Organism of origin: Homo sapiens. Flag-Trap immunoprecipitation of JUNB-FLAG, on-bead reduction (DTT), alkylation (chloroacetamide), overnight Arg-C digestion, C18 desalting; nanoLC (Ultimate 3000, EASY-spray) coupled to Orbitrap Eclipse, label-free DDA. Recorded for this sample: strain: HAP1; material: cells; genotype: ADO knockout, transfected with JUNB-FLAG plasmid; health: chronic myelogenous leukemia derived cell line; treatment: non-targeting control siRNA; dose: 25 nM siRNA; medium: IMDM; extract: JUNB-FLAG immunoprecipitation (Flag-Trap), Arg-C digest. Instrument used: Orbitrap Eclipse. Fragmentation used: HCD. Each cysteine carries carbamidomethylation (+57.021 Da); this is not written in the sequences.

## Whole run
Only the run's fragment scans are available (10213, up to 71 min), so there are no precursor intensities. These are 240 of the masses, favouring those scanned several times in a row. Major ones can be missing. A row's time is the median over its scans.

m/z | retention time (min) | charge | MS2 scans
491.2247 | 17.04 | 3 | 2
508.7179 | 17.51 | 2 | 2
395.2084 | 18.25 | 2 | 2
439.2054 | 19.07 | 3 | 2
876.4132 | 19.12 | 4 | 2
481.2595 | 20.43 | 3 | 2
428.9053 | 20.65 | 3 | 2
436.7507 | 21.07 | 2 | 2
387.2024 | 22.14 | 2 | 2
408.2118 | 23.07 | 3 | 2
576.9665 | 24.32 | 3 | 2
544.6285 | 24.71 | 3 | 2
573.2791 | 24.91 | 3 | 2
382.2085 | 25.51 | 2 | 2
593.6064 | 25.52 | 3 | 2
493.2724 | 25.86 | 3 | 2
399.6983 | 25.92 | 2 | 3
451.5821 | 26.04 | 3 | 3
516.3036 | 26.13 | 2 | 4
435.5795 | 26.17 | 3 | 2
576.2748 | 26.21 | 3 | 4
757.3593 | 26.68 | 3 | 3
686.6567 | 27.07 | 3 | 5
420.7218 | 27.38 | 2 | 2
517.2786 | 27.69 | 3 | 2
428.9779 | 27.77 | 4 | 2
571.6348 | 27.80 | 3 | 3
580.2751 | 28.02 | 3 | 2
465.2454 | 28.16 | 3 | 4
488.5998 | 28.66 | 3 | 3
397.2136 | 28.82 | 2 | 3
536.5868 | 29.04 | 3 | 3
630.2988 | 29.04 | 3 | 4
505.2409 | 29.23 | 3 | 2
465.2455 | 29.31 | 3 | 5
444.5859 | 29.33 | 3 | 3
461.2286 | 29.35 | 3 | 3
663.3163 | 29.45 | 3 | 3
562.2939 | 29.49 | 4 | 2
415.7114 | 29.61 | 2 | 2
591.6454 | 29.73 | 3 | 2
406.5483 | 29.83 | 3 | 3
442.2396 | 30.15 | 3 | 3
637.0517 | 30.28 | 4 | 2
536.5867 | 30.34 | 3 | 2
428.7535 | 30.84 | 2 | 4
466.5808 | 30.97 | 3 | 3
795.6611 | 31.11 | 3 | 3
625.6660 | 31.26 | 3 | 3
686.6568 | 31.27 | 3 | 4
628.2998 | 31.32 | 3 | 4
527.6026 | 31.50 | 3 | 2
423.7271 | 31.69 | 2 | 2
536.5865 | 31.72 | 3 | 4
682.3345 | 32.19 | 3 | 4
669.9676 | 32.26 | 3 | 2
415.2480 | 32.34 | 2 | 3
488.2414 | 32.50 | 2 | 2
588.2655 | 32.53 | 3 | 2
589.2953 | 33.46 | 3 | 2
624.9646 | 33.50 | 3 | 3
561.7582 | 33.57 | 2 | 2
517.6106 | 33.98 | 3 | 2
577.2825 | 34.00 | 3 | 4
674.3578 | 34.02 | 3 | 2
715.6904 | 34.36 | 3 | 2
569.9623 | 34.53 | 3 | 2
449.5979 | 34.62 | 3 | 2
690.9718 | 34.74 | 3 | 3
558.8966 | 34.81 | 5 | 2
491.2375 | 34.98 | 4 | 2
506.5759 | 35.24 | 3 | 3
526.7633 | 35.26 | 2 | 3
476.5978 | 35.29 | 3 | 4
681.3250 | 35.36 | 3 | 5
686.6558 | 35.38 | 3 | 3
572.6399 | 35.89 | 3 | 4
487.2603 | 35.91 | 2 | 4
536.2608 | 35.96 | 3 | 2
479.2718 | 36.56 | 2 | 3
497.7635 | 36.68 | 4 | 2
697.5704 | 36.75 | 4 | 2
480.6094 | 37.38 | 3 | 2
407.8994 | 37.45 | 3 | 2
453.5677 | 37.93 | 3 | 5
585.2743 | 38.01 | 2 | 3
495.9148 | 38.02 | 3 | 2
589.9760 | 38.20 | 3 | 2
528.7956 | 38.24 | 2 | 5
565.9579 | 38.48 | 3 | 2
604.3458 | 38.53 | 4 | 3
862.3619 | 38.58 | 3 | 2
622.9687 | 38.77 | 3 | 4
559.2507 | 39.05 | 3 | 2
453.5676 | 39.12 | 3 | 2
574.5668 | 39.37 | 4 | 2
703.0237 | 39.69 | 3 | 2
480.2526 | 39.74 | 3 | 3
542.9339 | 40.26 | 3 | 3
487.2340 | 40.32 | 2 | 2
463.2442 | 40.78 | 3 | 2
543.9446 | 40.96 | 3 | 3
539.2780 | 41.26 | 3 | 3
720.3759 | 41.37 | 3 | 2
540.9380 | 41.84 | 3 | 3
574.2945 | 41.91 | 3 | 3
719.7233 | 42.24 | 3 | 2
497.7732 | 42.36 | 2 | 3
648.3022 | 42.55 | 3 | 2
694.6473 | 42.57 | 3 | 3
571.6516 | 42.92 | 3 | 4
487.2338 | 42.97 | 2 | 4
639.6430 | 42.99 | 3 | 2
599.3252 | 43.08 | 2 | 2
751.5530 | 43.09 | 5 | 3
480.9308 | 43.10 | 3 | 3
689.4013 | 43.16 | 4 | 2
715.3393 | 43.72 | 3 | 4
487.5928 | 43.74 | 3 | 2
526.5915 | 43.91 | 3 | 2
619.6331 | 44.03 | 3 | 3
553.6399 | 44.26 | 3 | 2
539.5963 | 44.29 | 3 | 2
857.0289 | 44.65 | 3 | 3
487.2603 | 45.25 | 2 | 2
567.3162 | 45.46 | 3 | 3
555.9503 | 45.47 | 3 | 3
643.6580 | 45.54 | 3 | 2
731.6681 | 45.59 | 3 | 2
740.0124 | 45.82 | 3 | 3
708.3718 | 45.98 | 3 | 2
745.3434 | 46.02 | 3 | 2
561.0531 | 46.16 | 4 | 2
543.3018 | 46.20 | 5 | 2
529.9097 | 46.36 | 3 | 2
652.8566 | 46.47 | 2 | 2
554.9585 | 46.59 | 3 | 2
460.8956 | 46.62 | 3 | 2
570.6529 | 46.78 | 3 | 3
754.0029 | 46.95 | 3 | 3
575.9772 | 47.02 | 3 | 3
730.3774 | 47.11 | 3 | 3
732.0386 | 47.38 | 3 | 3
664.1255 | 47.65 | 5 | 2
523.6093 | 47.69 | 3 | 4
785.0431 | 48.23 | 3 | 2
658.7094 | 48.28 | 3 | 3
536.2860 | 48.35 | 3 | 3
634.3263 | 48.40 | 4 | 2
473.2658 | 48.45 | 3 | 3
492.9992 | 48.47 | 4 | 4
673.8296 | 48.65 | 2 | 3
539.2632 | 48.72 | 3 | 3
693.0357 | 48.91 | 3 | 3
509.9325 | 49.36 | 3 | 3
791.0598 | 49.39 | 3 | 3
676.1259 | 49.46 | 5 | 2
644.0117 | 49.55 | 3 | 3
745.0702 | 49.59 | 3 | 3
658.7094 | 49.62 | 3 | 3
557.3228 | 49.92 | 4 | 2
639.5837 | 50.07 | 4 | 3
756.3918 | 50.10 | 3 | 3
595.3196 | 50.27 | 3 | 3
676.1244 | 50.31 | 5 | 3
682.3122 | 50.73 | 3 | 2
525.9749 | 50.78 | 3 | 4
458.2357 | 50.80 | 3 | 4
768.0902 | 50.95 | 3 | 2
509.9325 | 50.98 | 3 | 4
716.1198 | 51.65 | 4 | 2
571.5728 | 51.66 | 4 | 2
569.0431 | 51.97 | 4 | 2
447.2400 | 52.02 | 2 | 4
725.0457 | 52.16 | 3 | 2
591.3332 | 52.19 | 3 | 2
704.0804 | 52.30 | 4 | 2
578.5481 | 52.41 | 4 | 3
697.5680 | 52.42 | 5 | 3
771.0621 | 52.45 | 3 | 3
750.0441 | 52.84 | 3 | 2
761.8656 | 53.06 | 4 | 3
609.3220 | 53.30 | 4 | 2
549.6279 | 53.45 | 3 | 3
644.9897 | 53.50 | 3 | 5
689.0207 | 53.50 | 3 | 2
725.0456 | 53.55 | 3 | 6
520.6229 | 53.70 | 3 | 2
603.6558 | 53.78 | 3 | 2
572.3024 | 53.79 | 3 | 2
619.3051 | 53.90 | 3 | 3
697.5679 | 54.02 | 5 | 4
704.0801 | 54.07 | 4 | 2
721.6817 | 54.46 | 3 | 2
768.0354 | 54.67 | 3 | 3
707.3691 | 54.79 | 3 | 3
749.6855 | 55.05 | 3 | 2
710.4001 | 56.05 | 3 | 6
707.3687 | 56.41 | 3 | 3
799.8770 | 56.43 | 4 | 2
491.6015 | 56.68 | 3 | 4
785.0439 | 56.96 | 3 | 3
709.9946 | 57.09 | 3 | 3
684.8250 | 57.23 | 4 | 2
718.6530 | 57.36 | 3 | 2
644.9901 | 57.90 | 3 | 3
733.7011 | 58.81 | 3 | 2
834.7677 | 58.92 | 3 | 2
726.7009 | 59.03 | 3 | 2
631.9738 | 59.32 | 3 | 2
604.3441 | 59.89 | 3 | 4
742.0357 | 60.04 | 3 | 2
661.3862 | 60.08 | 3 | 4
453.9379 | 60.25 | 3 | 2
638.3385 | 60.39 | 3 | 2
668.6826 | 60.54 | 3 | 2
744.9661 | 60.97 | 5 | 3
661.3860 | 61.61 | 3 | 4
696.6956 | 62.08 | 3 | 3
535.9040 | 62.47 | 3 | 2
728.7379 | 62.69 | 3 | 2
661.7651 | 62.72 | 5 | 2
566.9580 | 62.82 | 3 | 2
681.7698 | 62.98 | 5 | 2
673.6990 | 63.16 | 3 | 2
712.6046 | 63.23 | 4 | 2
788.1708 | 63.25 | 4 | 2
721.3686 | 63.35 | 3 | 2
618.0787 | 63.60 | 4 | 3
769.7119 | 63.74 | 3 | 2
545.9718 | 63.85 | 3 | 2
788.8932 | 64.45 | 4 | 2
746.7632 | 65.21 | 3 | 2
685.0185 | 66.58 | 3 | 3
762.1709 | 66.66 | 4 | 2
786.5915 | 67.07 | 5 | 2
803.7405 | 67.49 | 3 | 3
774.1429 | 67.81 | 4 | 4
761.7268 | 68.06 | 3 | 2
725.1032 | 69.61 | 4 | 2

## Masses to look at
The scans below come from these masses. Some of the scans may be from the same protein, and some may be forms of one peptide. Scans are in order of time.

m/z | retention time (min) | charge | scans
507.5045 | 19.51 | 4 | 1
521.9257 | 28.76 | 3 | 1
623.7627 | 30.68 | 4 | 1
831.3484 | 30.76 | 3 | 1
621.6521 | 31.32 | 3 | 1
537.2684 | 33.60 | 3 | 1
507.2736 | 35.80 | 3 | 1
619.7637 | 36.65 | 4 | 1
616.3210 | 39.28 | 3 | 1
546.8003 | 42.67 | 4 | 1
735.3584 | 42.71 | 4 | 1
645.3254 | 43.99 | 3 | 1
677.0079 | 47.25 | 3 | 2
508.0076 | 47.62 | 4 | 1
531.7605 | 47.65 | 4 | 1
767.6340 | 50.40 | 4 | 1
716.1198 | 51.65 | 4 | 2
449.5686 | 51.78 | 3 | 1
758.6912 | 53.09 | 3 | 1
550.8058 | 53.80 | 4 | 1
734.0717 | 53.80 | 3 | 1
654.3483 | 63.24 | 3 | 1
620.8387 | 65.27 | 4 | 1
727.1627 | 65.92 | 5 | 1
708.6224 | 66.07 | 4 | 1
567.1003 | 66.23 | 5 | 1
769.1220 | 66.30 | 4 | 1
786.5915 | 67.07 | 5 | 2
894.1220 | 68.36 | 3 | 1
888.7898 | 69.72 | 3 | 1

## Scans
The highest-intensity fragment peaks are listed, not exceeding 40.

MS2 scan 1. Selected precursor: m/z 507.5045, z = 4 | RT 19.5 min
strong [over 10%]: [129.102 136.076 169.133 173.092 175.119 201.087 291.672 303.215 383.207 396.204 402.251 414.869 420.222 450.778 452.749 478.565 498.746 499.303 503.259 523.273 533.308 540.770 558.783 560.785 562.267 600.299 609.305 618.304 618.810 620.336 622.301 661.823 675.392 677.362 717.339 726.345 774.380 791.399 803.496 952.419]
Annotation: 175.119 -> y1 | 303.215 -> y2 | 533.308 -> y4 | 620.336 -> y5 | 677.362 -> y6 | 791.399 -> y7 | 396.204 -> y7^2 | 452.749 -> y8^2 | 560.785 -> y10^2 | 499.303 -> b4 | 562.267 -> b9^2 | 618.810 -> b10^2 | 618.304 -> b16^3 | 774.380 -> y7-NH3 | 609.305 -> y11-NH3^2 | 503.259 -> p-NH3^4 | 136.076 -> Imm-Y
Match: VRKDMYNDTLNGSTEKR - confident, 99%
From: KH domain-containing RNA-binding protein QKI (QKI, Q96PU8)

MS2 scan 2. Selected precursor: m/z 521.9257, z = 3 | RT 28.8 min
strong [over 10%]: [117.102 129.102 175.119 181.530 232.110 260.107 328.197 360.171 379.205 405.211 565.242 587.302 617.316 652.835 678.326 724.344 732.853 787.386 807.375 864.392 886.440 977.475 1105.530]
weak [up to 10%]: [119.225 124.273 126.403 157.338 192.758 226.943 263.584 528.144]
Annotation: 175.119 -> y1 | 405.211 -> y3 | 565.242 -> y4 | 678.326 -> y5 | 807.375 -> y6 | 864.392 -> y7 | 977.475 -> y8 | 1105.530 -> y9 | 617.316 -> y10^2 | 652.835 -> y11^2 | 732.853 -> y12^2 | 260.107 -> b2 | 587.302 -> b5 | 379.205 -> b7^2 | 886.440 -> b8 | 724.344 -> y12-NH3^2 | 232.110 -> a2 | 328.197 -> internal-AKQ | 360.171 -> internal-CAK
Match: VCAKQLGELCTER - confident, 99%
From: CCN family member 2 (CCN2, P29279)

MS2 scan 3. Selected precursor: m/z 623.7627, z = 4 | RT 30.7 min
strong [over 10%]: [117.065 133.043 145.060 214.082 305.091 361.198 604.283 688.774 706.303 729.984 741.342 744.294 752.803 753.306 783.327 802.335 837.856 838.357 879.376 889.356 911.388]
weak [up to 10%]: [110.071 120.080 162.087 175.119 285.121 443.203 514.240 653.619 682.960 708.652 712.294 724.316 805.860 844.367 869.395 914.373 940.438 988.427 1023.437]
Annotation: 175.119 -> y1 | 361.198 -> y2 | 604.283 -> y4 | 741.342 -> y5 | 869.395 -> y6 | 940.438 -> y7 | 688.774 -> y10^2 | 752.803 -> y11^2 | 802.335 -> y12^2 | 837.856 -> y13^2 | 911.388 -> y14^2 | 653.619 -> y15^3 | 1023.437 -> y16^2 | 706.303 -> y17^3 | 729.984 -> y18^3 | 783.327 -> y19^3 | 145.060 -> b2 | 305.091 -> b3 | 889.356 -> b9 | 988.427 -> b10 | 724.316 -> y5-NH3 | 744.294 -> y11-NH3^2 | 805.860 -> y13-CH4SO^2 | 117.065 -> a2 | 443.203 -> internal-ASHF | 110.071 -> Imm-H | 120.080 -> Imm-F | 133.043 -> Imm-C(cam) | 753.306 -> y11^2 iso1 | 838.357 -> y13^2 iso1
Match: SGCAASHFAVQECM[Oxidation]AQHQDWR - confident, 99%
From: Cytochrome c oxidase assembly factor 4 homolog, mitochondrial (COA4, Q9NYJ1)

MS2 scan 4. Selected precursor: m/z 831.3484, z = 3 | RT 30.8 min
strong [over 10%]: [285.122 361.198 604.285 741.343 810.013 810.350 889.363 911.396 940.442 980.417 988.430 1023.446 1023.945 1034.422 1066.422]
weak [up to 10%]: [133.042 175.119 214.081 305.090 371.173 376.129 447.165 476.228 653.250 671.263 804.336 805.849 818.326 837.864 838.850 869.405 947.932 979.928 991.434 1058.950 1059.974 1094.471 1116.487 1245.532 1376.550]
The same neutral mass as scan 3, in a different charge state and at about the same time. Shared peaks include scan 3's y2, y4, y5, y6, y7, y13^2, y14^2 and y16^2.
Annotation: 175.119 -> y1 | 361.198 -> y2 | 476.228 -> y3 | 604.285 -> y4 | 741.343 -> y5 | 371.173 -> y5^2 | 869.405 -> y6 | 940.442 -> y7 | 1376.550 -> y10 | 837.864 -> y13^2 | 911.396 -> y14^2 | 979.928 -> y15^2 | 1023.446 -> y16^2 | 1058.950 -> y17^2 | 1094.471 -> y18^2 | 305.090 -> b3 | 376.129 -> b4 | 447.165 -> b5 | 671.263 -> b7 | 818.326 -> b8 | 889.363 -> b9 | 988.430 -> b10 | 1116.487 -> b11 | 1245.532 -> b12 | 1066.422 -> b19^2 | 991.434 -> y16-CH4SO^2 | 653.250 -> b7-H2O | 810.013 -> p-CH4SO^3 | 133.042 -> Imm-C(cam) | 810.350 -> p-CH4SO^3 iso1 | 1023.945 -> y16^2 iso1
Match: SGCAASHFAVQECM[Oxidation]AQHQDWR - confident, 99%
From: Cytochrome c oxidase assembly factor 4 homolog, mitochondrial (COA4, Q9NYJ1)

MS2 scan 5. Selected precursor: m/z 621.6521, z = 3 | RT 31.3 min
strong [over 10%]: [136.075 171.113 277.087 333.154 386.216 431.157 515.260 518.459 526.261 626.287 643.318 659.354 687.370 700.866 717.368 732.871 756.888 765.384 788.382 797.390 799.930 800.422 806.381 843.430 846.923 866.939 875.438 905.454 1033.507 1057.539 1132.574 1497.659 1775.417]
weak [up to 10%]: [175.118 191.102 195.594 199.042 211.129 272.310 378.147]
Annotation: 175.118 -> y1 | 386.216 -> y3 | 515.260 -> y4 | 643.318 -> y5 | 806.381 -> y6 | 905.454 -> y7 | 1033.507 -> y8 | 1132.574 -> y9 | 659.354 -> y11^2 | 732.871 -> y12^2 | 797.390 -> y13^2 | 846.923 -> y14^2 | 875.438 -> y15^2 | 171.113 -> b2 | 626.287 -> y5-NH3 | 788.382 -> y6-H2O | 700.866 -> y12-CH4SO^2 | 277.087 -> internal-EM[Oxidation] | 136.075 -> Imm-Y
Match: LGVEM[Oxidation]GKVQVYQEPNR - confident, 99%
From: Phosphoribosyl pyrophosphate synthase-associated protein 2 (PRPSAP2, O60256)

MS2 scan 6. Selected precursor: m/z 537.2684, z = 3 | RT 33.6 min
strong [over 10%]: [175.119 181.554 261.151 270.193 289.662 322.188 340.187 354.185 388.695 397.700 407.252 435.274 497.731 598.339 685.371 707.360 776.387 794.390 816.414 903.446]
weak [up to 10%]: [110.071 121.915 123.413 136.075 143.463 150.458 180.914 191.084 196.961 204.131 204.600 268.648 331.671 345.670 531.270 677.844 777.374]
Annotation: 175.119 -> y1 | 322.188 -> y2 | 435.274 -> y3 | 598.339 -> y4 | 685.371 -> y5 | 816.414 -> y6 | 903.446 -> y7 | 270.193 -> b2 | 407.252 -> b3 | 204.131 -> b3^2 | 261.151 -> b4^2 | 289.662 -> b5^2 | 707.360 -> b6 | 354.185 -> b6^2 | 794.390 -> b7 | 397.700 -> b7^2 | 345.670 -> b6-NH3^2 | 776.387 -> b7-H2O | 777.374 -> b7-NH3 | 388.695 -> b7-H2O^2 | 497.731 -> b9-H2O^2 | 531.270 -> p-H2O^3 | 110.071 -> Imm-H | 136.075 -> Imm-Y
Match: RIHNGESMSYLFR - confident, 99%
From: Phosphoribosyl pyrophosphate synthase-associated protein 2 (PRPSAP2, O60256)

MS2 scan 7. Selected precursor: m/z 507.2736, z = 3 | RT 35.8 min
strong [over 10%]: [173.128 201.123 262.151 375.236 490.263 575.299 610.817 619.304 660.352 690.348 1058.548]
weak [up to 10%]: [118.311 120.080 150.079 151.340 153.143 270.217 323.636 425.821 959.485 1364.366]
Annotation: 262.151 -> y2 | 575.299 -> y10^2 | 610.817 -> y11^2 | 660.352 -> y12^2 | 201.123 -> b2 | 173.128 -> a2
Match: SLVATRIDSISDSR - probable, 90%
From: Probable ribonuclease ZC3H12C (ZC3H12C, Q9C0D7)
Likely co-fragmented peptide: HKWNDFAEDSLR (3+), giving 375.236 -> y3 | 490.263 -> y4 | 619.304 -> y5 | 690.348 -> y6

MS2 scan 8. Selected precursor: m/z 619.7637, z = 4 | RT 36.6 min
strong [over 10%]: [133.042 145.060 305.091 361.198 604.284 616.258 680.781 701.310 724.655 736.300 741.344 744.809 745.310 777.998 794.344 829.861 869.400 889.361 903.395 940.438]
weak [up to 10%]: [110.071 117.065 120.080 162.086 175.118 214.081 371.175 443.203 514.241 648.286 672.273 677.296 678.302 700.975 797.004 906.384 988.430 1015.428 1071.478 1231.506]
Compared with scan 3, the neutral mass is about 16.00 Da lighter. The peaks in common include that scan's b9, b10, y1, y2, y4, y5, y6 and y7. Shifted by that mass, divided by the ion's charge: scan 3's y10^2 to 680.781, y11^2 to 744.809, y12^2 to 794.344, y13^2 to 829.861, y14^2 to 903.395.
Annotation: 175.118 -> y1 | 361.198 -> y2 | 604.284 -> y4 | 741.344 -> y5 | 371.175 -> y5^2 | 869.400 -> y6 | 940.438 -> y7 | 1071.478 -> y8 | 1231.506 -> y9 | 616.258 -> y9^2 | 680.781 -> y10^2 | 744.809 -> y11^2 | 794.344 -> y12^2 | 829.861 -> y13^2 | 903.395 -> y14^2 | 648.286 -> y15^3 | 677.296 -> y16^3 | 700.975 -> y17^3 | 724.655 -> y18^3 | 777.998 -> y19^3 | 797.004 -> y20^3 | 145.060 -> b2 | 305.091 -> b3 | 889.361 -> b9 | 988.430 -> b10 | 736.300 -> y11-NH3^2 | 117.065 -> a2 | 443.203 -> internal-ASHF | 110.071 -> Imm-H | 120.080 -> Imm-F | 133.042 -> Imm-C(cam) | 701.310 -> y17^3 iso1 | 745.310 -> y11^2 iso1
Match: SGCAASHFAVQECMAQHQDWR - confident, 99%
From: Cytochrome c oxidase assembly factor 4 homolog, mitochondrial (COA4, Q9NYJ1)

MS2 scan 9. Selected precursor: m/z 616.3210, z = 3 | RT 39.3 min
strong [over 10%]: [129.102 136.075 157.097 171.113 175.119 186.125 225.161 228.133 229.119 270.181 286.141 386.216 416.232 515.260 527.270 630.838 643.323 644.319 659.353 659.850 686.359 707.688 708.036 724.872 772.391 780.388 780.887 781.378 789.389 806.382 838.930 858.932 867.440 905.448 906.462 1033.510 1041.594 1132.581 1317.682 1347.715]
Compared with scan 5, this peptide measures about 15.99 Da lighter. The peaks in common include that scan's y3, y4, y5, y6, y7, y8, y9 and y11^2. Moved by the same mass, divided by the ion's charge: that scan's y12^2 to 724.872, y13^2 to 789.389, y14^2 to 838.930, y15^2 to 867.440.
Annotation: 175.119 -> y1 | 386.216 -> y3 | 515.260 -> y4 | 643.323 -> y5 | 806.382 -> y6 | 905.448 -> y7 | 1033.510 -> y8 | 1132.581 -> y9 | 630.838 -> y10^2 | 1317.682 -> y11 | 659.353 -> y11^2 | 724.872 -> y12^2 | 789.389 -> y13^2 | 838.930 -> y14^2 | 867.440 -> y15^2 | 171.113 -> b2 | 270.181 -> b3 | 1041.594 -> b10 | 780.388 -> y13-H2O^2 | 780.887 -> y13-NH3^2 | 858.932 -> y15-NH3^2 | 129.102 -> internal-GV-CO | 157.097 -> internal-GV | 186.125 -> internal-GK | 228.133 -> internal-VQ | 229.119 -> internal-VE | 286.141 -> internal-GVE | 416.232 -> internal-MGKV | 136.075 -> Imm-Y | 659.850 -> y11^2 iso1
Match: LGVEMGKVQVYQEPNR - confident, 99%
From: Phosphoribosyl pyrophosphate synthase-associated protein 2 (PRPSAP2, O60256)

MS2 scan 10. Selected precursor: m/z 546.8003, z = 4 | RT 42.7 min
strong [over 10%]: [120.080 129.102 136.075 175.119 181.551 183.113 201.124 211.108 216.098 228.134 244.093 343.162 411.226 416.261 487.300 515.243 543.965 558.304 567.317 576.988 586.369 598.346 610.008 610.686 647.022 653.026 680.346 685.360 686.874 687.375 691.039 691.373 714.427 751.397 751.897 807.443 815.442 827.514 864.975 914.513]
Annotation: 175.119 -> y1 | 416.261 -> y3 | 487.300 -> y4 | 586.369 -> y5 | 714.427 -> y6 | 827.514 -> y7 | 686.874 -> y11^2 | 751.397 -> y12^2 | 815.442 -> y13^2 | 543.965 -> y13^3 | 864.975 -> y14^2 | 576.988 -> y14^3 | 914.513 -> y15^2 | 610.008 -> y15^3 | 653.026 -> y16^3 | 691.039 -> y17^3 | 228.134 -> b2 | 598.346 -> y10-NH3^2 | 211.108 -> b2-NH3 | 216.098 -> internal-NE-CO | 244.093 -> internal-NE | 343.162 -> internal-NEV | 687.375 -> y11^2 iso1 | 691.373 -> y17^3 iso1 | 751.897 -> y12^2 iso1
Match: INEVVKECQEKLQVALQR - confident, 99%
From: E3 ubiquitin-protein ligase TRIM22 (TRIM22, Q8IYM9)

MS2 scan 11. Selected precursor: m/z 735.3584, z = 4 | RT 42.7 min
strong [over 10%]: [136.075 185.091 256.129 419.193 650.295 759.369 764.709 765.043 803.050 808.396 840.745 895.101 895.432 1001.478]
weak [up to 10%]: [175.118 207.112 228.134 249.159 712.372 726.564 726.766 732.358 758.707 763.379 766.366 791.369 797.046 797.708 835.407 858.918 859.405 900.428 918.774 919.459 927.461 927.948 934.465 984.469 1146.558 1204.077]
Annotation: 175.118 -> y1 | 650.295 -> y6 | 763.379 -> y7 | 900.428 -> y8 | 1001.478 -> y9 | 808.396 -> y15^2 | 858.918 -> y16^2 | 927.461 -> y17^2 | 984.469 -> y18^2 | 732.358 -> y20^3 | 1146.558 -> y21^2 | 764.709 -> y21^3 | 1204.077 -> y22^2 | 803.050 -> y22^3 | 840.745 -> y23^3 | 895.101 -> y24^3 | 918.774 -> y25^3 | 185.091 -> b2 | 256.129 -> b3 | 419.193 -> b4 | 835.407 -> b24^3 | 228.134 -> a3 | 136.075 -> Imm-Y | 765.043 -> y21^3 iso1 | 895.432 -> y24^3 iso1
Match: [Acetyl]-AAAYLDPNLNHTPNSSTKTHLGTGMER - confident, 99%
From: Focal adhesion kinase 1 (PTK2, Q05397)

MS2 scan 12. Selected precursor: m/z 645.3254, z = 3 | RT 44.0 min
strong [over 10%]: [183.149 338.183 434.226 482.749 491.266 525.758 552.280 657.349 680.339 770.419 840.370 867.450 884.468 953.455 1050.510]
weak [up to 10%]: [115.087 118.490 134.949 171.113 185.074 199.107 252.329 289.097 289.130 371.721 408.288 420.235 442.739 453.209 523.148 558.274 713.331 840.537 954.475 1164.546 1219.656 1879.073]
Annotation: 338.183 -> y2 | 453.209 -> y3 | 552.280 -> y4 | 680.339 -> y5 | 840.370 -> y6 | 953.455 -> y7 | 1050.510 -> y8 | 525.758 -> y8^2 | 1164.546 -> y9 | 199.107 -> b2 | 558.274 -> b5 | 657.349 -> b6 | 770.419 -> b7 | 884.468 -> b8 | 442.739 -> b8^2 | 491.266 -> b9^2 | 867.450 -> b8-NH3 | 434.226 -> b8-NH3^2 | 482.749 -> b9-NH3^2 | 171.113 -> a2 | 289.097 -> internal-CQ | 713.331 -> internal-PLCQVD
Match: PTCKAVLNPLCQVDYR - confident, 99%
From: Protein transport protein Sec23B (SEC23B, Q15437)

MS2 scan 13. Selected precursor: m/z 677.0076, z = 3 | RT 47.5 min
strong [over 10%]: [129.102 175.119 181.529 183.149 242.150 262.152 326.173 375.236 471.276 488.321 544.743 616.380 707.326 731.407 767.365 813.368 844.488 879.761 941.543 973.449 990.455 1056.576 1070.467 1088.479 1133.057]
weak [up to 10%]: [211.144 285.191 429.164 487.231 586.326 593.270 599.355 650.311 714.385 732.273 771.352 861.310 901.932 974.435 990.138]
Annotation: 175.119 -> y1 | 262.152 -> y2 | 375.236 -> y3 | 488.321 -> y4 | 616.380 -> y5 | 731.407 -> y6 | 844.488 -> y7 | 941.543 -> y8 | 471.276 -> y8^2 | 1056.576 -> y9 | 586.326 -> b5 | 973.449 -> b8 | 487.231 -> b8^2 | 1088.479 -> b9 | 544.743 -> b9^2 | 593.270 -> b10^2 | 707.326 -> b12^2 | 771.352 -> b13^2 | 599.355 -> y5-NH3 | 714.385 -> y6-NH3 | 211.144 -> b2-NH3 | 1070.467 -> b9-H2O | 242.150 -> internal-QL | 326.173 -> internal-DPL
Match: VKKDDEEEDPLDQLISR - confident, 98%
From: Cytochrome c oxidase assembly factor 4 homolog, mitochondrial (COA4, Q9NYJ1)

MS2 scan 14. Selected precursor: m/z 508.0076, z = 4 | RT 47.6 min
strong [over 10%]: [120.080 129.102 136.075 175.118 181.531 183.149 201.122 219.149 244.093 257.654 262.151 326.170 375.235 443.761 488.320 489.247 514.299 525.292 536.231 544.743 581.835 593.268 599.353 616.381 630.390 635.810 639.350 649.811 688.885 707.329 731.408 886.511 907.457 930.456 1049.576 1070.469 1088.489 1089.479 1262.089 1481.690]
The same neutral mass as scan 13, in a different charge state and at about the same time. Shared peaks include scan 13's b10^2, b12^2, y1, y2, y3, y4, y5 and y6.
Annotation: 175.118 -> y1 | 262.151 -> y2 | 375.235 -> y3 | 488.320 -> y4 | 616.381 -> y5 | 731.408 -> y6 | 1088.489 -> b9 | 544.743 -> b9^2 | 593.268 -> b10^2 | 649.811 -> b11^2 | 707.329 -> b12^2 | 599.353 -> y5-NH3 | 1070.469 -> b9-H2O | 536.231 -> b9-NH3^2 | 201.122 -> internal-IS | 244.093 -> internal-DQ | 326.170 -> internal-DPL
Match: VKKDDEEEDPLDQLISR - confident, 99%
From: Cytochrome c oxidase assembly factor 4 homolog, mitochondrial (COA4, Q9NYJ1)

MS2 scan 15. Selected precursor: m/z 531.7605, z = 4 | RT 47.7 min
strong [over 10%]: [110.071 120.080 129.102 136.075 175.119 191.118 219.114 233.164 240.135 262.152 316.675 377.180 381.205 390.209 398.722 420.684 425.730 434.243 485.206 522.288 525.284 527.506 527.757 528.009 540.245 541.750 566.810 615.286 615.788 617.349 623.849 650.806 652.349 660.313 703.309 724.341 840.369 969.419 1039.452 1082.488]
Annotation: 175.119 -> y1 | 262.152 -> y2 | 377.180 -> y3 | 540.245 -> y4 | 703.309 -> y5 | 840.369 -> y6 | 420.684 -> y6^2 | 969.419 -> y7 | 485.206 -> y7^2 | 1082.488 -> y8 | 541.750 -> y8^2 | 615.286 -> y9^2 | 650.806 -> y10^2 | 724.341 -> y11^2 | 240.135 -> b2-NH3 | 120.080 -> b2-H2O^2 | 527.506 -> p-NH3^4 | 191.118 -> internal-FA-CO | 219.114 -> internal-FA | 110.071 -> Imm-H | 136.075 -> Imm-Y | 527.757 -> p-NH3^4 iso1 | 528.009 -> p-NH3^4 iso2 | 615.788 -> y9^2 iso1
Match: KQKEYFAFIEHYYDSR - confident, 99%
From: TBC1 domain family member 22A (TBC1D22A, Q8WUA7)

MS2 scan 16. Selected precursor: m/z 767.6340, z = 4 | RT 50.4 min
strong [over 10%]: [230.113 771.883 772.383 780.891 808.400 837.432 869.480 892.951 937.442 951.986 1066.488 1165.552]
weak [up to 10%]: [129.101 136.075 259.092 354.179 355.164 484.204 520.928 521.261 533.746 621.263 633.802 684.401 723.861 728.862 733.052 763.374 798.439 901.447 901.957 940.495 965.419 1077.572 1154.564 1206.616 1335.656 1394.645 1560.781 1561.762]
Annotation: 684.401 -> y6 | 798.439 -> y7 | 869.480 -> y8 | 1077.572 -> y10 | 1206.616 -> y11 | 1335.656 -> y12 | 1560.781 -> y14 | 780.891 -> y14^2 | 520.928 -> y14^3 | 837.432 -> y15^2 | 901.447 -> y16^2 | 951.986 -> y17^2 | 355.164 -> b6^2 | 808.400 -> b7 | 937.442 -> b8 | 1066.488 -> b9 | 533.746 -> b9^2 | 1165.552 -> b10 | 633.802 -> b11^2 | 1394.645 -> b12 | 771.883 -> y14-H2O^2 | 772.383 -> y14-NH3^2 | 892.951 -> y16-NH3^2 | 763.374 -> p-NH3^4 | 230.113 -> internal-TQ | 259.092 -> internal-EE | 484.204 -> internal-PQEE | 621.263 -> internal-PQEEH | 136.075 -> Imm-Y | 521.261 -> y14^3 iso1
Match: KYQMTGVEEVTQIPQEEHAANGPELLR - confident, 99%
From: Disintegrin and metalloproteinase domain-containing protein 10 (ADAM10, O14672)

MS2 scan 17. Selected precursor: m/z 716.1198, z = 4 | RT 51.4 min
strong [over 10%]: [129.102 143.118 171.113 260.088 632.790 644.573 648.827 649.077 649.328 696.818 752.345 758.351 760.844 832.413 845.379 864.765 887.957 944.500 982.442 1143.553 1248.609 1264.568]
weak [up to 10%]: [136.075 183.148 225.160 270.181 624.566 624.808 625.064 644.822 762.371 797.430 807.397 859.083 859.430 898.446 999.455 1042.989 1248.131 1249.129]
Annotation: 758.351 -> y6 | 845.379 -> y7 | 982.442 -> y8 | 1264.568 -> y11 | 632.790 -> y11^2 | 696.818 -> y13^2 | 760.844 -> y14^2 | 1042.989 -> y19^2 | 762.371 -> y21^3 | 1248.131 -> y23^2 | 832.413 -> y23^3 | 864.765 -> y24^3 | 648.827 -> y24^4 | 171.113 -> b2 | 270.181 -> b3 | 143.118 -> a2 | 136.075 -> Imm-Y | 649.077 -> y24^4 iso1 | 649.328 -> y24^4 iso2
Match: AVVPPISLSTTFKQGAPGQHSGFEYSR - probable, 90%
From: Cystathionine gamma-lyase (CTH, P32929)

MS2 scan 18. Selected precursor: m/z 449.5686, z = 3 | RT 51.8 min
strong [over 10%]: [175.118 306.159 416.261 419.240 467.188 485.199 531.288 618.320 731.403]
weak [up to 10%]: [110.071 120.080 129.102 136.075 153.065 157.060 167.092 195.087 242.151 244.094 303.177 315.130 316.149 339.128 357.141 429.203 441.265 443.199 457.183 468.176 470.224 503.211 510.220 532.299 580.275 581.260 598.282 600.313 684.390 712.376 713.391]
Annotation: 175.118 -> y1 | 303.177 -> y2 | 416.261 -> y3 | 531.288 -> y4 | 618.320 -> y5 | 731.403 -> y6 | 244.094 -> b2 | 315.130 -> b3 | 503.211 -> b5 | 600.313 -> y5-H2O | 713.391 -> y6-H2O | 485.199 -> b5-H2O | 598.282 -> b6-H2O | 242.151 -> internal-LQ | 316.149 -> internal-ISD
Match: QDASTLISDLQR - confident, 99%
From: E3 ubiquitin-protein ligase TRIM22 (TRIM22, Q8IYM9)

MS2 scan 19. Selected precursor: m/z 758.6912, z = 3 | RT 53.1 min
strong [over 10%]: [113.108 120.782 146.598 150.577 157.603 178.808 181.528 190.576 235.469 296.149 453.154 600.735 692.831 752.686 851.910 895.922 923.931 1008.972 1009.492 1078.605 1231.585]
Annotation: 1231.585 -> y11 | 851.910 -> y14^2 | 923.931 -> y16^2 | 1008.972 -> y18^2 | 752.686 -> p-H2O^3
Match: QEGLGSWERPGYGIDAYGYR - possible, 60%
From: Probable ribonuclease ZC3H12C (ZC3H12C, Q9C0D7), if the peptide is right

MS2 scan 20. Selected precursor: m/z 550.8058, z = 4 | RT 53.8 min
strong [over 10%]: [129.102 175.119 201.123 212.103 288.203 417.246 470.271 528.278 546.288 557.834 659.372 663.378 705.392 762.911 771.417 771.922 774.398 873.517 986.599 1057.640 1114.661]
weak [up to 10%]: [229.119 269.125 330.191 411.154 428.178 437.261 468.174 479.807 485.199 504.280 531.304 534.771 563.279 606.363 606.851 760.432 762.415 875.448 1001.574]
Annotation: 175.119 -> y1 | 288.203 -> y2 | 417.246 -> y3 | 546.288 -> y4 | 659.372 -> y5 | 330.191 -> y5^2 | 774.398 -> y6 | 875.448 -> y7 | 229.119 -> b2 | 504.280 -> b4 | 760.432 -> b6 | 873.517 -> b7 | 437.261 -> b7^2 | 986.599 -> b8 | 1057.640 -> b9 | 1114.661 -> b10 | 557.834 -> b10^2 | 606.363 -> b11^2 | 663.378 -> b12^2 | 771.417 -> b14^2 | 528.278 -> y4-H2O | 534.771 -> y9-H2O^2 | 563.279 -> y10-H2O^2 | 705.392 -> b13-NH3^2 | 762.415 -> b14-H2O^2 | 762.911 -> b14-NH3^2 | 201.123 -> a2 | 212.103 -> internal-PN | 269.125 -> internal-GPN | 428.178 -> internal-PNTD | 771.922 -> b14^2 iso1
Match: LDKFKQLLAGPNTDLEELR - confident, 99%
From: TBC1 domain family member 22A (TBC1D22A, Q8WUA7)

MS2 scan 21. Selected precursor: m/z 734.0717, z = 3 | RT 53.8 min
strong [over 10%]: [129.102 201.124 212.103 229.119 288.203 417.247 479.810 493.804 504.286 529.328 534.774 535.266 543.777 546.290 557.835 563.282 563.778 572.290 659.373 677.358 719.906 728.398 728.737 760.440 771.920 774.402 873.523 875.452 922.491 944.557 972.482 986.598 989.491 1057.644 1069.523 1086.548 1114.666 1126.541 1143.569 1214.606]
The same neutral mass as scan 20, in a different charge state and at about the same time. The peaks in common include that scan's b10, b10^2, y2, y3, y4, y5, y6 and y7.
Annotation: 288.203 -> y2 | 417.247 -> y3 | 546.290 -> y4 | 659.373 -> y5 | 774.402 -> y6 | 875.452 -> y7 | 989.491 -> y8 | 1086.548 -> y9 | 543.777 -> y9^2 | 1143.569 -> y10 | 572.290 -> y10^2 | 1214.606 -> y11 | 922.491 -> y16^2 | 229.119 -> b2 | 504.286 -> b4 | 760.440 -> b6 | 873.523 -> b7 | 986.598 -> b8 | 493.804 -> b8^2 | 1057.644 -> b9 | 529.328 -> b9^2 | 1114.666 -> b10 | 557.835 -> b10^2 | 1069.523 -> y9-NH3 | 534.774 -> y9-H2O^2 | 535.266 -> y9-NH3^2 | 1126.541 -> y10-NH3 | 563.282 -> y10-H2O^2 | 563.778 -> y10-NH3^2 | 201.124 -> a2 | 728.398 -> p-NH3^3 | 212.103 -> internal-PN | 728.737 -> p-NH3^3 iso1
Match: LDKFKQLLAGPNTDLEELR - confident, 99%
From: TBC1 domain family member 22A (TBC1D22A, Q8WUA7)

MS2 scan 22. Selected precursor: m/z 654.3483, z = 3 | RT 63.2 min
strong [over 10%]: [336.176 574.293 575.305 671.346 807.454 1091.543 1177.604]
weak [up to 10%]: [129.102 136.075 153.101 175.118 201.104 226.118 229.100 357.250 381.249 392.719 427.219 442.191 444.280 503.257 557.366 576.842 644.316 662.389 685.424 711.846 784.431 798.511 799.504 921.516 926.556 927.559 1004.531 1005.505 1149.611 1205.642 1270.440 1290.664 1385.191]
Annotation: 175.118 -> y1 | 503.257 -> y4 | 574.293 -> y5 | 671.346 -> y6 | 336.176 -> y6^2 | 784.431 -> y7 | 392.719 -> y7^2 | 1091.543 -> y10 | 229.100 -> b2 | 644.316 -> b5 | 1177.604 -> b10 | 201.104 -> a2 | 1149.611 -> a10 | 136.075 -> Imm-Y
Match: PMTWKLLSGYLPANVDR - confident, 99%
From: TBC1 domain family member 22A (TBC1D22A, Q8WUA7)

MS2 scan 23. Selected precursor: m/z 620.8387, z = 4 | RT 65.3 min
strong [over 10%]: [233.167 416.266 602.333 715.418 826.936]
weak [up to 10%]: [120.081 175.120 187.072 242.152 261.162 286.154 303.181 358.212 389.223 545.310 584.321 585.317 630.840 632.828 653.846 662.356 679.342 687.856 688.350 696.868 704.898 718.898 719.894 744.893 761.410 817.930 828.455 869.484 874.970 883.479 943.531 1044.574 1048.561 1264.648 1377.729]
Annotation: 175.120 -> y1 | 303.181 -> y2 | 416.266 -> y3 | 545.310 -> y4 | 602.333 -> y5 | 715.418 -> y6 | 358.212 -> y6^2 | 943.531 -> y8 | 1044.574 -> y9 | 261.162 -> b2 | 389.223 -> b3 | 662.356 -> b11^2 | 718.898 -> b12^2 | 826.936 -> b14^2 | 883.479 -> b15^2 | 286.154 -> y2-NH3 | 584.321 -> y5-H2O | 653.846 -> b11-NH3^2 | 817.930 -> b14-H2O^2 | 874.970 -> b15-NH3^2 | 233.167 -> a2 | 187.072 -> internal-GE | 242.152 -> internal-LQ | 120.081 -> Imm-F
Match: FLQPVHKIDMNLTDLLGELQR - confident, 99%
From: Protein transport protein Sec23B (SEC23B, Q15437)

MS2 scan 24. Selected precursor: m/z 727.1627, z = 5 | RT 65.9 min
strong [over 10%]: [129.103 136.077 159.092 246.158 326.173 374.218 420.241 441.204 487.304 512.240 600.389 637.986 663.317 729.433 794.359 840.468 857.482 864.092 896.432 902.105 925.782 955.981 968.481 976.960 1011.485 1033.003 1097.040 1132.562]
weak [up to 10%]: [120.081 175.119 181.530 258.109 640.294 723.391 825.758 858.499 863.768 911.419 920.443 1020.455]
Annotation: 175.119 -> y1 | 246.158 -> y2 | 374.218 -> y3 | 487.304 -> y4 | 600.389 -> y5 | 729.433 -> y6 | 663.317 -> b6 | 794.359 -> b7 | 1020.455 -> b9 | 1033.003 -> b17^2 | 1097.040 -> b18^2 | 1132.562 -> b19^2 | 863.768 -> b22^3 | 902.105 -> b23^3 | 925.782 -> b24^3 | 1011.485 -> b26^3 | 840.468 -> y7-NH3 | 420.241 -> y7-H2O^2 | 120.081 -> b3-H2O^2 | 258.109 -> internal-QE | 326.173 -> internal-PLD | 441.204 -> internal-PLDD | 512.240 -> internal-PLDDA | 136.077 -> Imm-Y
Match: KAGYQDMPEYENFKHLLQAPLDDAQEILQAR - confident, 99%
From: Protein transport protein Sec23B (SEC23B, Q15437)

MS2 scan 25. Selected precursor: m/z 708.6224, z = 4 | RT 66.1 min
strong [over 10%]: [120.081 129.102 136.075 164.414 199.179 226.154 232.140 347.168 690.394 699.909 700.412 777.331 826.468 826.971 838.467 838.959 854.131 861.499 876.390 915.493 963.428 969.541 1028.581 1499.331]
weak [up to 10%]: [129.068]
Annotation: 232.140 -> y2 | 347.168 -> y3 | 777.331 -> y7 | 876.390 -> y8 | 963.428 -> y9 | 915.493 -> b9 | 1028.581 -> b10 | 699.909 -> b13^2 | 826.468 -> b16-H2O^2 | 826.971 -> b16-NH3^2 | 969.541 -> b19-H2O^2 | 700.412 -> b13^2 iso1
Match: SLARELSGTIKEILGTAQSVGCNVDGR - probable, 90%
From: Large ribosomal subunit protein uL11 (RPL12, P30050)

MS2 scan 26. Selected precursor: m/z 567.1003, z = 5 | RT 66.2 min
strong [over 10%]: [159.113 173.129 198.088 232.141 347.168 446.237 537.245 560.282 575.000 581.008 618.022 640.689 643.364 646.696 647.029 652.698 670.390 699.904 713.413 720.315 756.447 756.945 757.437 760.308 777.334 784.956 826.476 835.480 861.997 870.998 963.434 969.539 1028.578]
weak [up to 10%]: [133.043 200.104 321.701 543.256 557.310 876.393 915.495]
Same neutral mass as scan 25, in a different charge state and at about the same time. Shared peaks include that scan's b9, b10, b13^2, y2, y3, y7, y8 and y9.
Annotation: 232.141 -> y2 | 347.168 -> y3 | 446.237 -> y4 | 560.282 -> y5 | 720.315 -> y6 | 777.334 -> y7 | 876.393 -> y8 | 963.434 -> y9 | 557.310 -> b5 | 670.390 -> b6 | 915.495 -> b9 | 1028.578 -> b10 | 643.364 -> b12^2 | 699.904 -> b13^2 | 756.447 -> b14^2 | 784.956 -> b15^2 | 835.480 -> b16^2 | 870.998 -> b17^2 | 581.008 -> b17^3 | 652.698 -> b19^3 | 543.256 -> y5-NH3 | 760.308 -> y7-NH3 | 537.245 -> y10-H2O^2 | 826.476 -> b16-H2O^2 | 861.997 -> b17-H2O^2 | 969.539 -> b19-H2O^2 | 173.129 -> a2 | 200.104 -> internal-AQ | 133.043 -> Imm-C(cam) | 756.945 -> b14^2 iso1
Match: SLARELSGTIKEILGTAQSVGCNVDGR - confident, 99%
From: Large ribosomal subunit protein uL11 (RPL12, P30050)

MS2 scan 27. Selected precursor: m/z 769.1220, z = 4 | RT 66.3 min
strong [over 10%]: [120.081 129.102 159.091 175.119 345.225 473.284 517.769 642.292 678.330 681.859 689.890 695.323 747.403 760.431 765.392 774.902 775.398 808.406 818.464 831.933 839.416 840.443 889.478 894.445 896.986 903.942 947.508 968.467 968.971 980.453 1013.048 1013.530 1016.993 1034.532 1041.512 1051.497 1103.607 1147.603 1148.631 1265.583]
Annotation: 175.119 -> y1 | 818.464 -> y7 | 947.508 -> y8 | 1034.532 -> y9 | 517.769 -> y9^2 | 1147.603 -> y10 | 681.859 -> y12^2 | 774.902 -> y13^2 | 839.416 -> y14^2 | 903.942 -> y15^2 | 968.467 -> y16^2 | 1016.993 -> y17^2 | 678.330 -> y17^3 | 765.392 -> b7 | 894.445 -> b8 | 1041.512 -> b9 | 120.081 -> Imm-F | 159.091 -> Imm-W | 775.398 -> y13^2 iso1 | 968.971 -> y16^2 iso1
Match: KIMTGSFEFPEEEWSQISEMAKDVVR - confident, 99%
From: MAP kinase-activated protein kinase 5 (MAPKAPK5, Q8IW41)
Likely co-fragmented peptide: KFCTTGIDGAMTIWDFKTLESSIQGLR (4+), giving 345.225 -> y3 | 473.284 -> y4 | 695.323 -> b6 | 760.431 -> y7 | 808.406 -> b7 | 889.478 -> y8 | 980.453 -> b9 | 1051.497 -> b10 | 1103.607 -> y10

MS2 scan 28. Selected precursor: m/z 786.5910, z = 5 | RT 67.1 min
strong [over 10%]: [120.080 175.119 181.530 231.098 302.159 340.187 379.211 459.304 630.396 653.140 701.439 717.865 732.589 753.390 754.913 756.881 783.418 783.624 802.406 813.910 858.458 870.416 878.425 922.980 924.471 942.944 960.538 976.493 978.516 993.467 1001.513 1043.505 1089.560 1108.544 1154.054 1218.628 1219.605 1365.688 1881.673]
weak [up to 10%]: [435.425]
Annotation: none made
Match: no peptide assigned

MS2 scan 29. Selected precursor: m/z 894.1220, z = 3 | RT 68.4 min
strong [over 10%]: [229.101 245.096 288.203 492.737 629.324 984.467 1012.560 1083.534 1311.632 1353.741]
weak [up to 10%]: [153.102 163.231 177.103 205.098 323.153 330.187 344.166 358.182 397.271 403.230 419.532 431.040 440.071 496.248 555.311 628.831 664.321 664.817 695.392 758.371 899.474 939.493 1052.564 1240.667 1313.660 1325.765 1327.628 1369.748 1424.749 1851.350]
Annotation: 288.203 -> y2 | 403.230 -> y3 | 629.324 -> y5 | 758.371 -> y6 | 984.467 -> y8 | 492.737 -> y8^2 | 1083.534 -> y9 | 1327.628 -> y11 | 664.321 -> y11^2 | 205.098 -> b2 | 899.474 -> b8 | 1012.560 -> b9 | 555.311 -> b10^2 | 1240.667 -> b11 | 1353.741 -> b12 | 177.103 -> a2 | 229.101 -> internal-PM | 245.096 -> internal-PM[Oxidation] | 344.166 -> internal-PM[Oxidation]V | 358.182 -> internal-LPM[Oxidation] | 695.392 -> internal-PLSHFL | 664.817 -> y11^2 iso1
Match: GFLPLSHFLPMLPM[Oxidation]VPEEPEDLR - probable, 85%; alternatively GFLPLSHFLPM[Oxidation]LPMVPEEPEDLR - unlikely, 10%
From: Fibroblast growth factor 19 (FGF19, O95750)

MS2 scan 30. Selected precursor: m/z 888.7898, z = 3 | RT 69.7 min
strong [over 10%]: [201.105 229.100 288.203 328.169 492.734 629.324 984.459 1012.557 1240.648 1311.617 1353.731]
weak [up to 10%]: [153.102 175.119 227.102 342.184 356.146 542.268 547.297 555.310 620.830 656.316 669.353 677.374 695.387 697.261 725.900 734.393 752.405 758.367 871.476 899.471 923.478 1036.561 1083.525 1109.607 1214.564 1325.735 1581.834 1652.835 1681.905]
Relative to scan 29, the neutral mass is about 16.00 Da lighter. The peaks in common include that scan's b11, b12, y2, y5, y6, y8, y8^2 and y9. Moved by the same mass, divided by the ion's charge: that scan's y11 to 1311.617, y11^2 to 656.316.
Annotation: 175.119 -> y1 | 288.203 -> y2 | 629.324 -> y5 | 758.367 -> y6 | 984.459 -> y8 | 492.734 -> y8^2 | 1083.525 -> y9 | 542.268 -> y9^2 | 1214.564 -> y10 | 1311.617 -> y11 | 656.316 -> y11^2 | 752.405 -> b7 | 899.471 -> b8 | 1012.557 -> b9 | 1109.607 -> b10 | 555.310 -> b10^2 | 1240.648 -> b11 | 620.830 -> b11^2 | 1353.731 -> b12 | 677.374 -> b12^2 | 725.900 -> b13^2 | 1581.834 -> b14 | 734.393 -> b7-H2O | 871.476 -> a8 | 1325.735 -> a12 | 201.105 -> internal-PM-CO | 227.102 -> internal-PE | 229.100 -> internal-PM | 328.169 -> internal-PMV | 342.184 -> internal-LPM | 356.146 -> internal-PEE | 695.387 -> internal-PLSHFL
Match: GFLPLSHFLPMLPMVPEEPEDLR - confident, 99%
From: Fibroblast growth factor 19 (FGF19, O95750)

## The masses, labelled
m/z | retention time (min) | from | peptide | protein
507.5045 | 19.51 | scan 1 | VRKDMYNDTLNGSTEKR | QKI
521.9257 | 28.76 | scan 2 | VCAKQLGELCTER | CCN2
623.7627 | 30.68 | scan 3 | SGCAASHFAVQECM[Oxidation]AQHQDWR | COA4
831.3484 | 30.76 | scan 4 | SGCAASHFAVQECM[Oxidation]AQHQDWR | COA4
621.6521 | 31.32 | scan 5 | LGVEM[Oxidation]GKVQVYQEPNR | PRPSAP2
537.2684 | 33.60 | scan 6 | RIHNGESMSYLFR | PRPSAP2
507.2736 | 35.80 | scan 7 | SLVATRIDSISDSR | ZC3H12C
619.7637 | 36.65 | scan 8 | SGCAASHFAVQECMAQHQDWR | COA4
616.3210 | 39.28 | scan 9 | LGVEMGKVQVYQEPNR | PRPSAP2
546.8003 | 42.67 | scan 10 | INEVVKECQEKLQVALQR | TRIM22
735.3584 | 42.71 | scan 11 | [Acetyl]-AAAYLDPNLNHTPNSSTKTHLGTGMER | PTK2
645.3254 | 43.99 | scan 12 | PTCKAVLNPLCQVDYR | SEC23B
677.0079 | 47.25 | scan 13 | VKKDDEEEDPLDQLISR | COA4
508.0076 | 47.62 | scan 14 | VKKDDEEEDPLDQLISR | COA4
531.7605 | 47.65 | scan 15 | KQKEYFAFIEHYYDSR | TBC1D22A
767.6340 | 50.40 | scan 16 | KYQMTGVEEVTQIPQEEHAANGPELLR | ADAM10
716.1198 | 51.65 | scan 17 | AVVPPISLSTTFKQGAPGQHSGFEYSR | CTH
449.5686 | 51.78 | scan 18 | QDASTLISDLQR | TRIM22
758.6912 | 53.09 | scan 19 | QEGLGSWERPGYGIDAYGYR (uncertain) | ZC3H12C, if the peptide is right
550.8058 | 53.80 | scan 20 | LDKFKQLLAGPNTDLEELR | TBC1D22A
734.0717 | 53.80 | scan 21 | LDKFKQLLAGPNTDLEELR | TBC1D22A
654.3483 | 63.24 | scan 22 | PMTWKLLSGYLPANVDR | TBC1D22A
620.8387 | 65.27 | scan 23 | FLQPVHKIDMNLTDLLGELQR | SEC23B
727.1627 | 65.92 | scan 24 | KAGYQDMPEYENFKHLLQAPLDDAQEILQAR | SEC23B
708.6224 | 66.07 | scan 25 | SLARELSGTIKEILGTAQSVGCNVDGR | RPL12
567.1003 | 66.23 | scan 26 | SLARELSGTIKEILGTAQSVGCNVDGR | RPL12
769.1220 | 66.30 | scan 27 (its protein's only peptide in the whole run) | KIMTGSFEFPEEEWSQISEMAKDVVR | MAPKAPK5 (rests on one peptide)
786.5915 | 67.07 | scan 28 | no label | -
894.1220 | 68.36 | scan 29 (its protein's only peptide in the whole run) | GFLPLSHFLPMLPM[Oxidation]VPEEPEDLR (site uncertain) | FGF19 (rests on one peptide)
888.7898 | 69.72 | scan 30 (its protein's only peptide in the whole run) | GFLPLSHFLPMLPMVPEEPEDLR | FGF19 (rests on one peptide)

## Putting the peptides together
- Scans 3, 4, 8, 13 and 14: 2 peptides of Cytochrome c oxidase assembly factor 4 homolog, mitochondrial (COA4, Q9NYJ1). These scans cover residues 15-52 of its 87 residues.
- Scans 5, 6 and 9: 2 peptides of Phosphoribosyl pyrophosphate synthase-associated protein 2 (PRPSAP2, O60256). These scans cover residues 42-57 and 351-363 of its 369 residues.
- Scans 10 and 18: 2 peptides of E3 ubiquitin-protein ligase TRIM22 (TRIM22, Q8IYM9). These scans cover residues 133-150 and 228-239 of its 498 residues.
- Scans 12, 23 and 24: 3 peptides of Protein transport protein Sec23B (SEC23B, Q15437). These scans cover residues 64-79, 231-251 and 671-701 of its 767 residues.
- Scans 15, 20, 21 and 22: 3 peptides of TBC1 domain family member 22A (TBC1D22A, Q8WUA7). These scans cover residues 198-216, 229-245 and 253-268 of its 517 residues.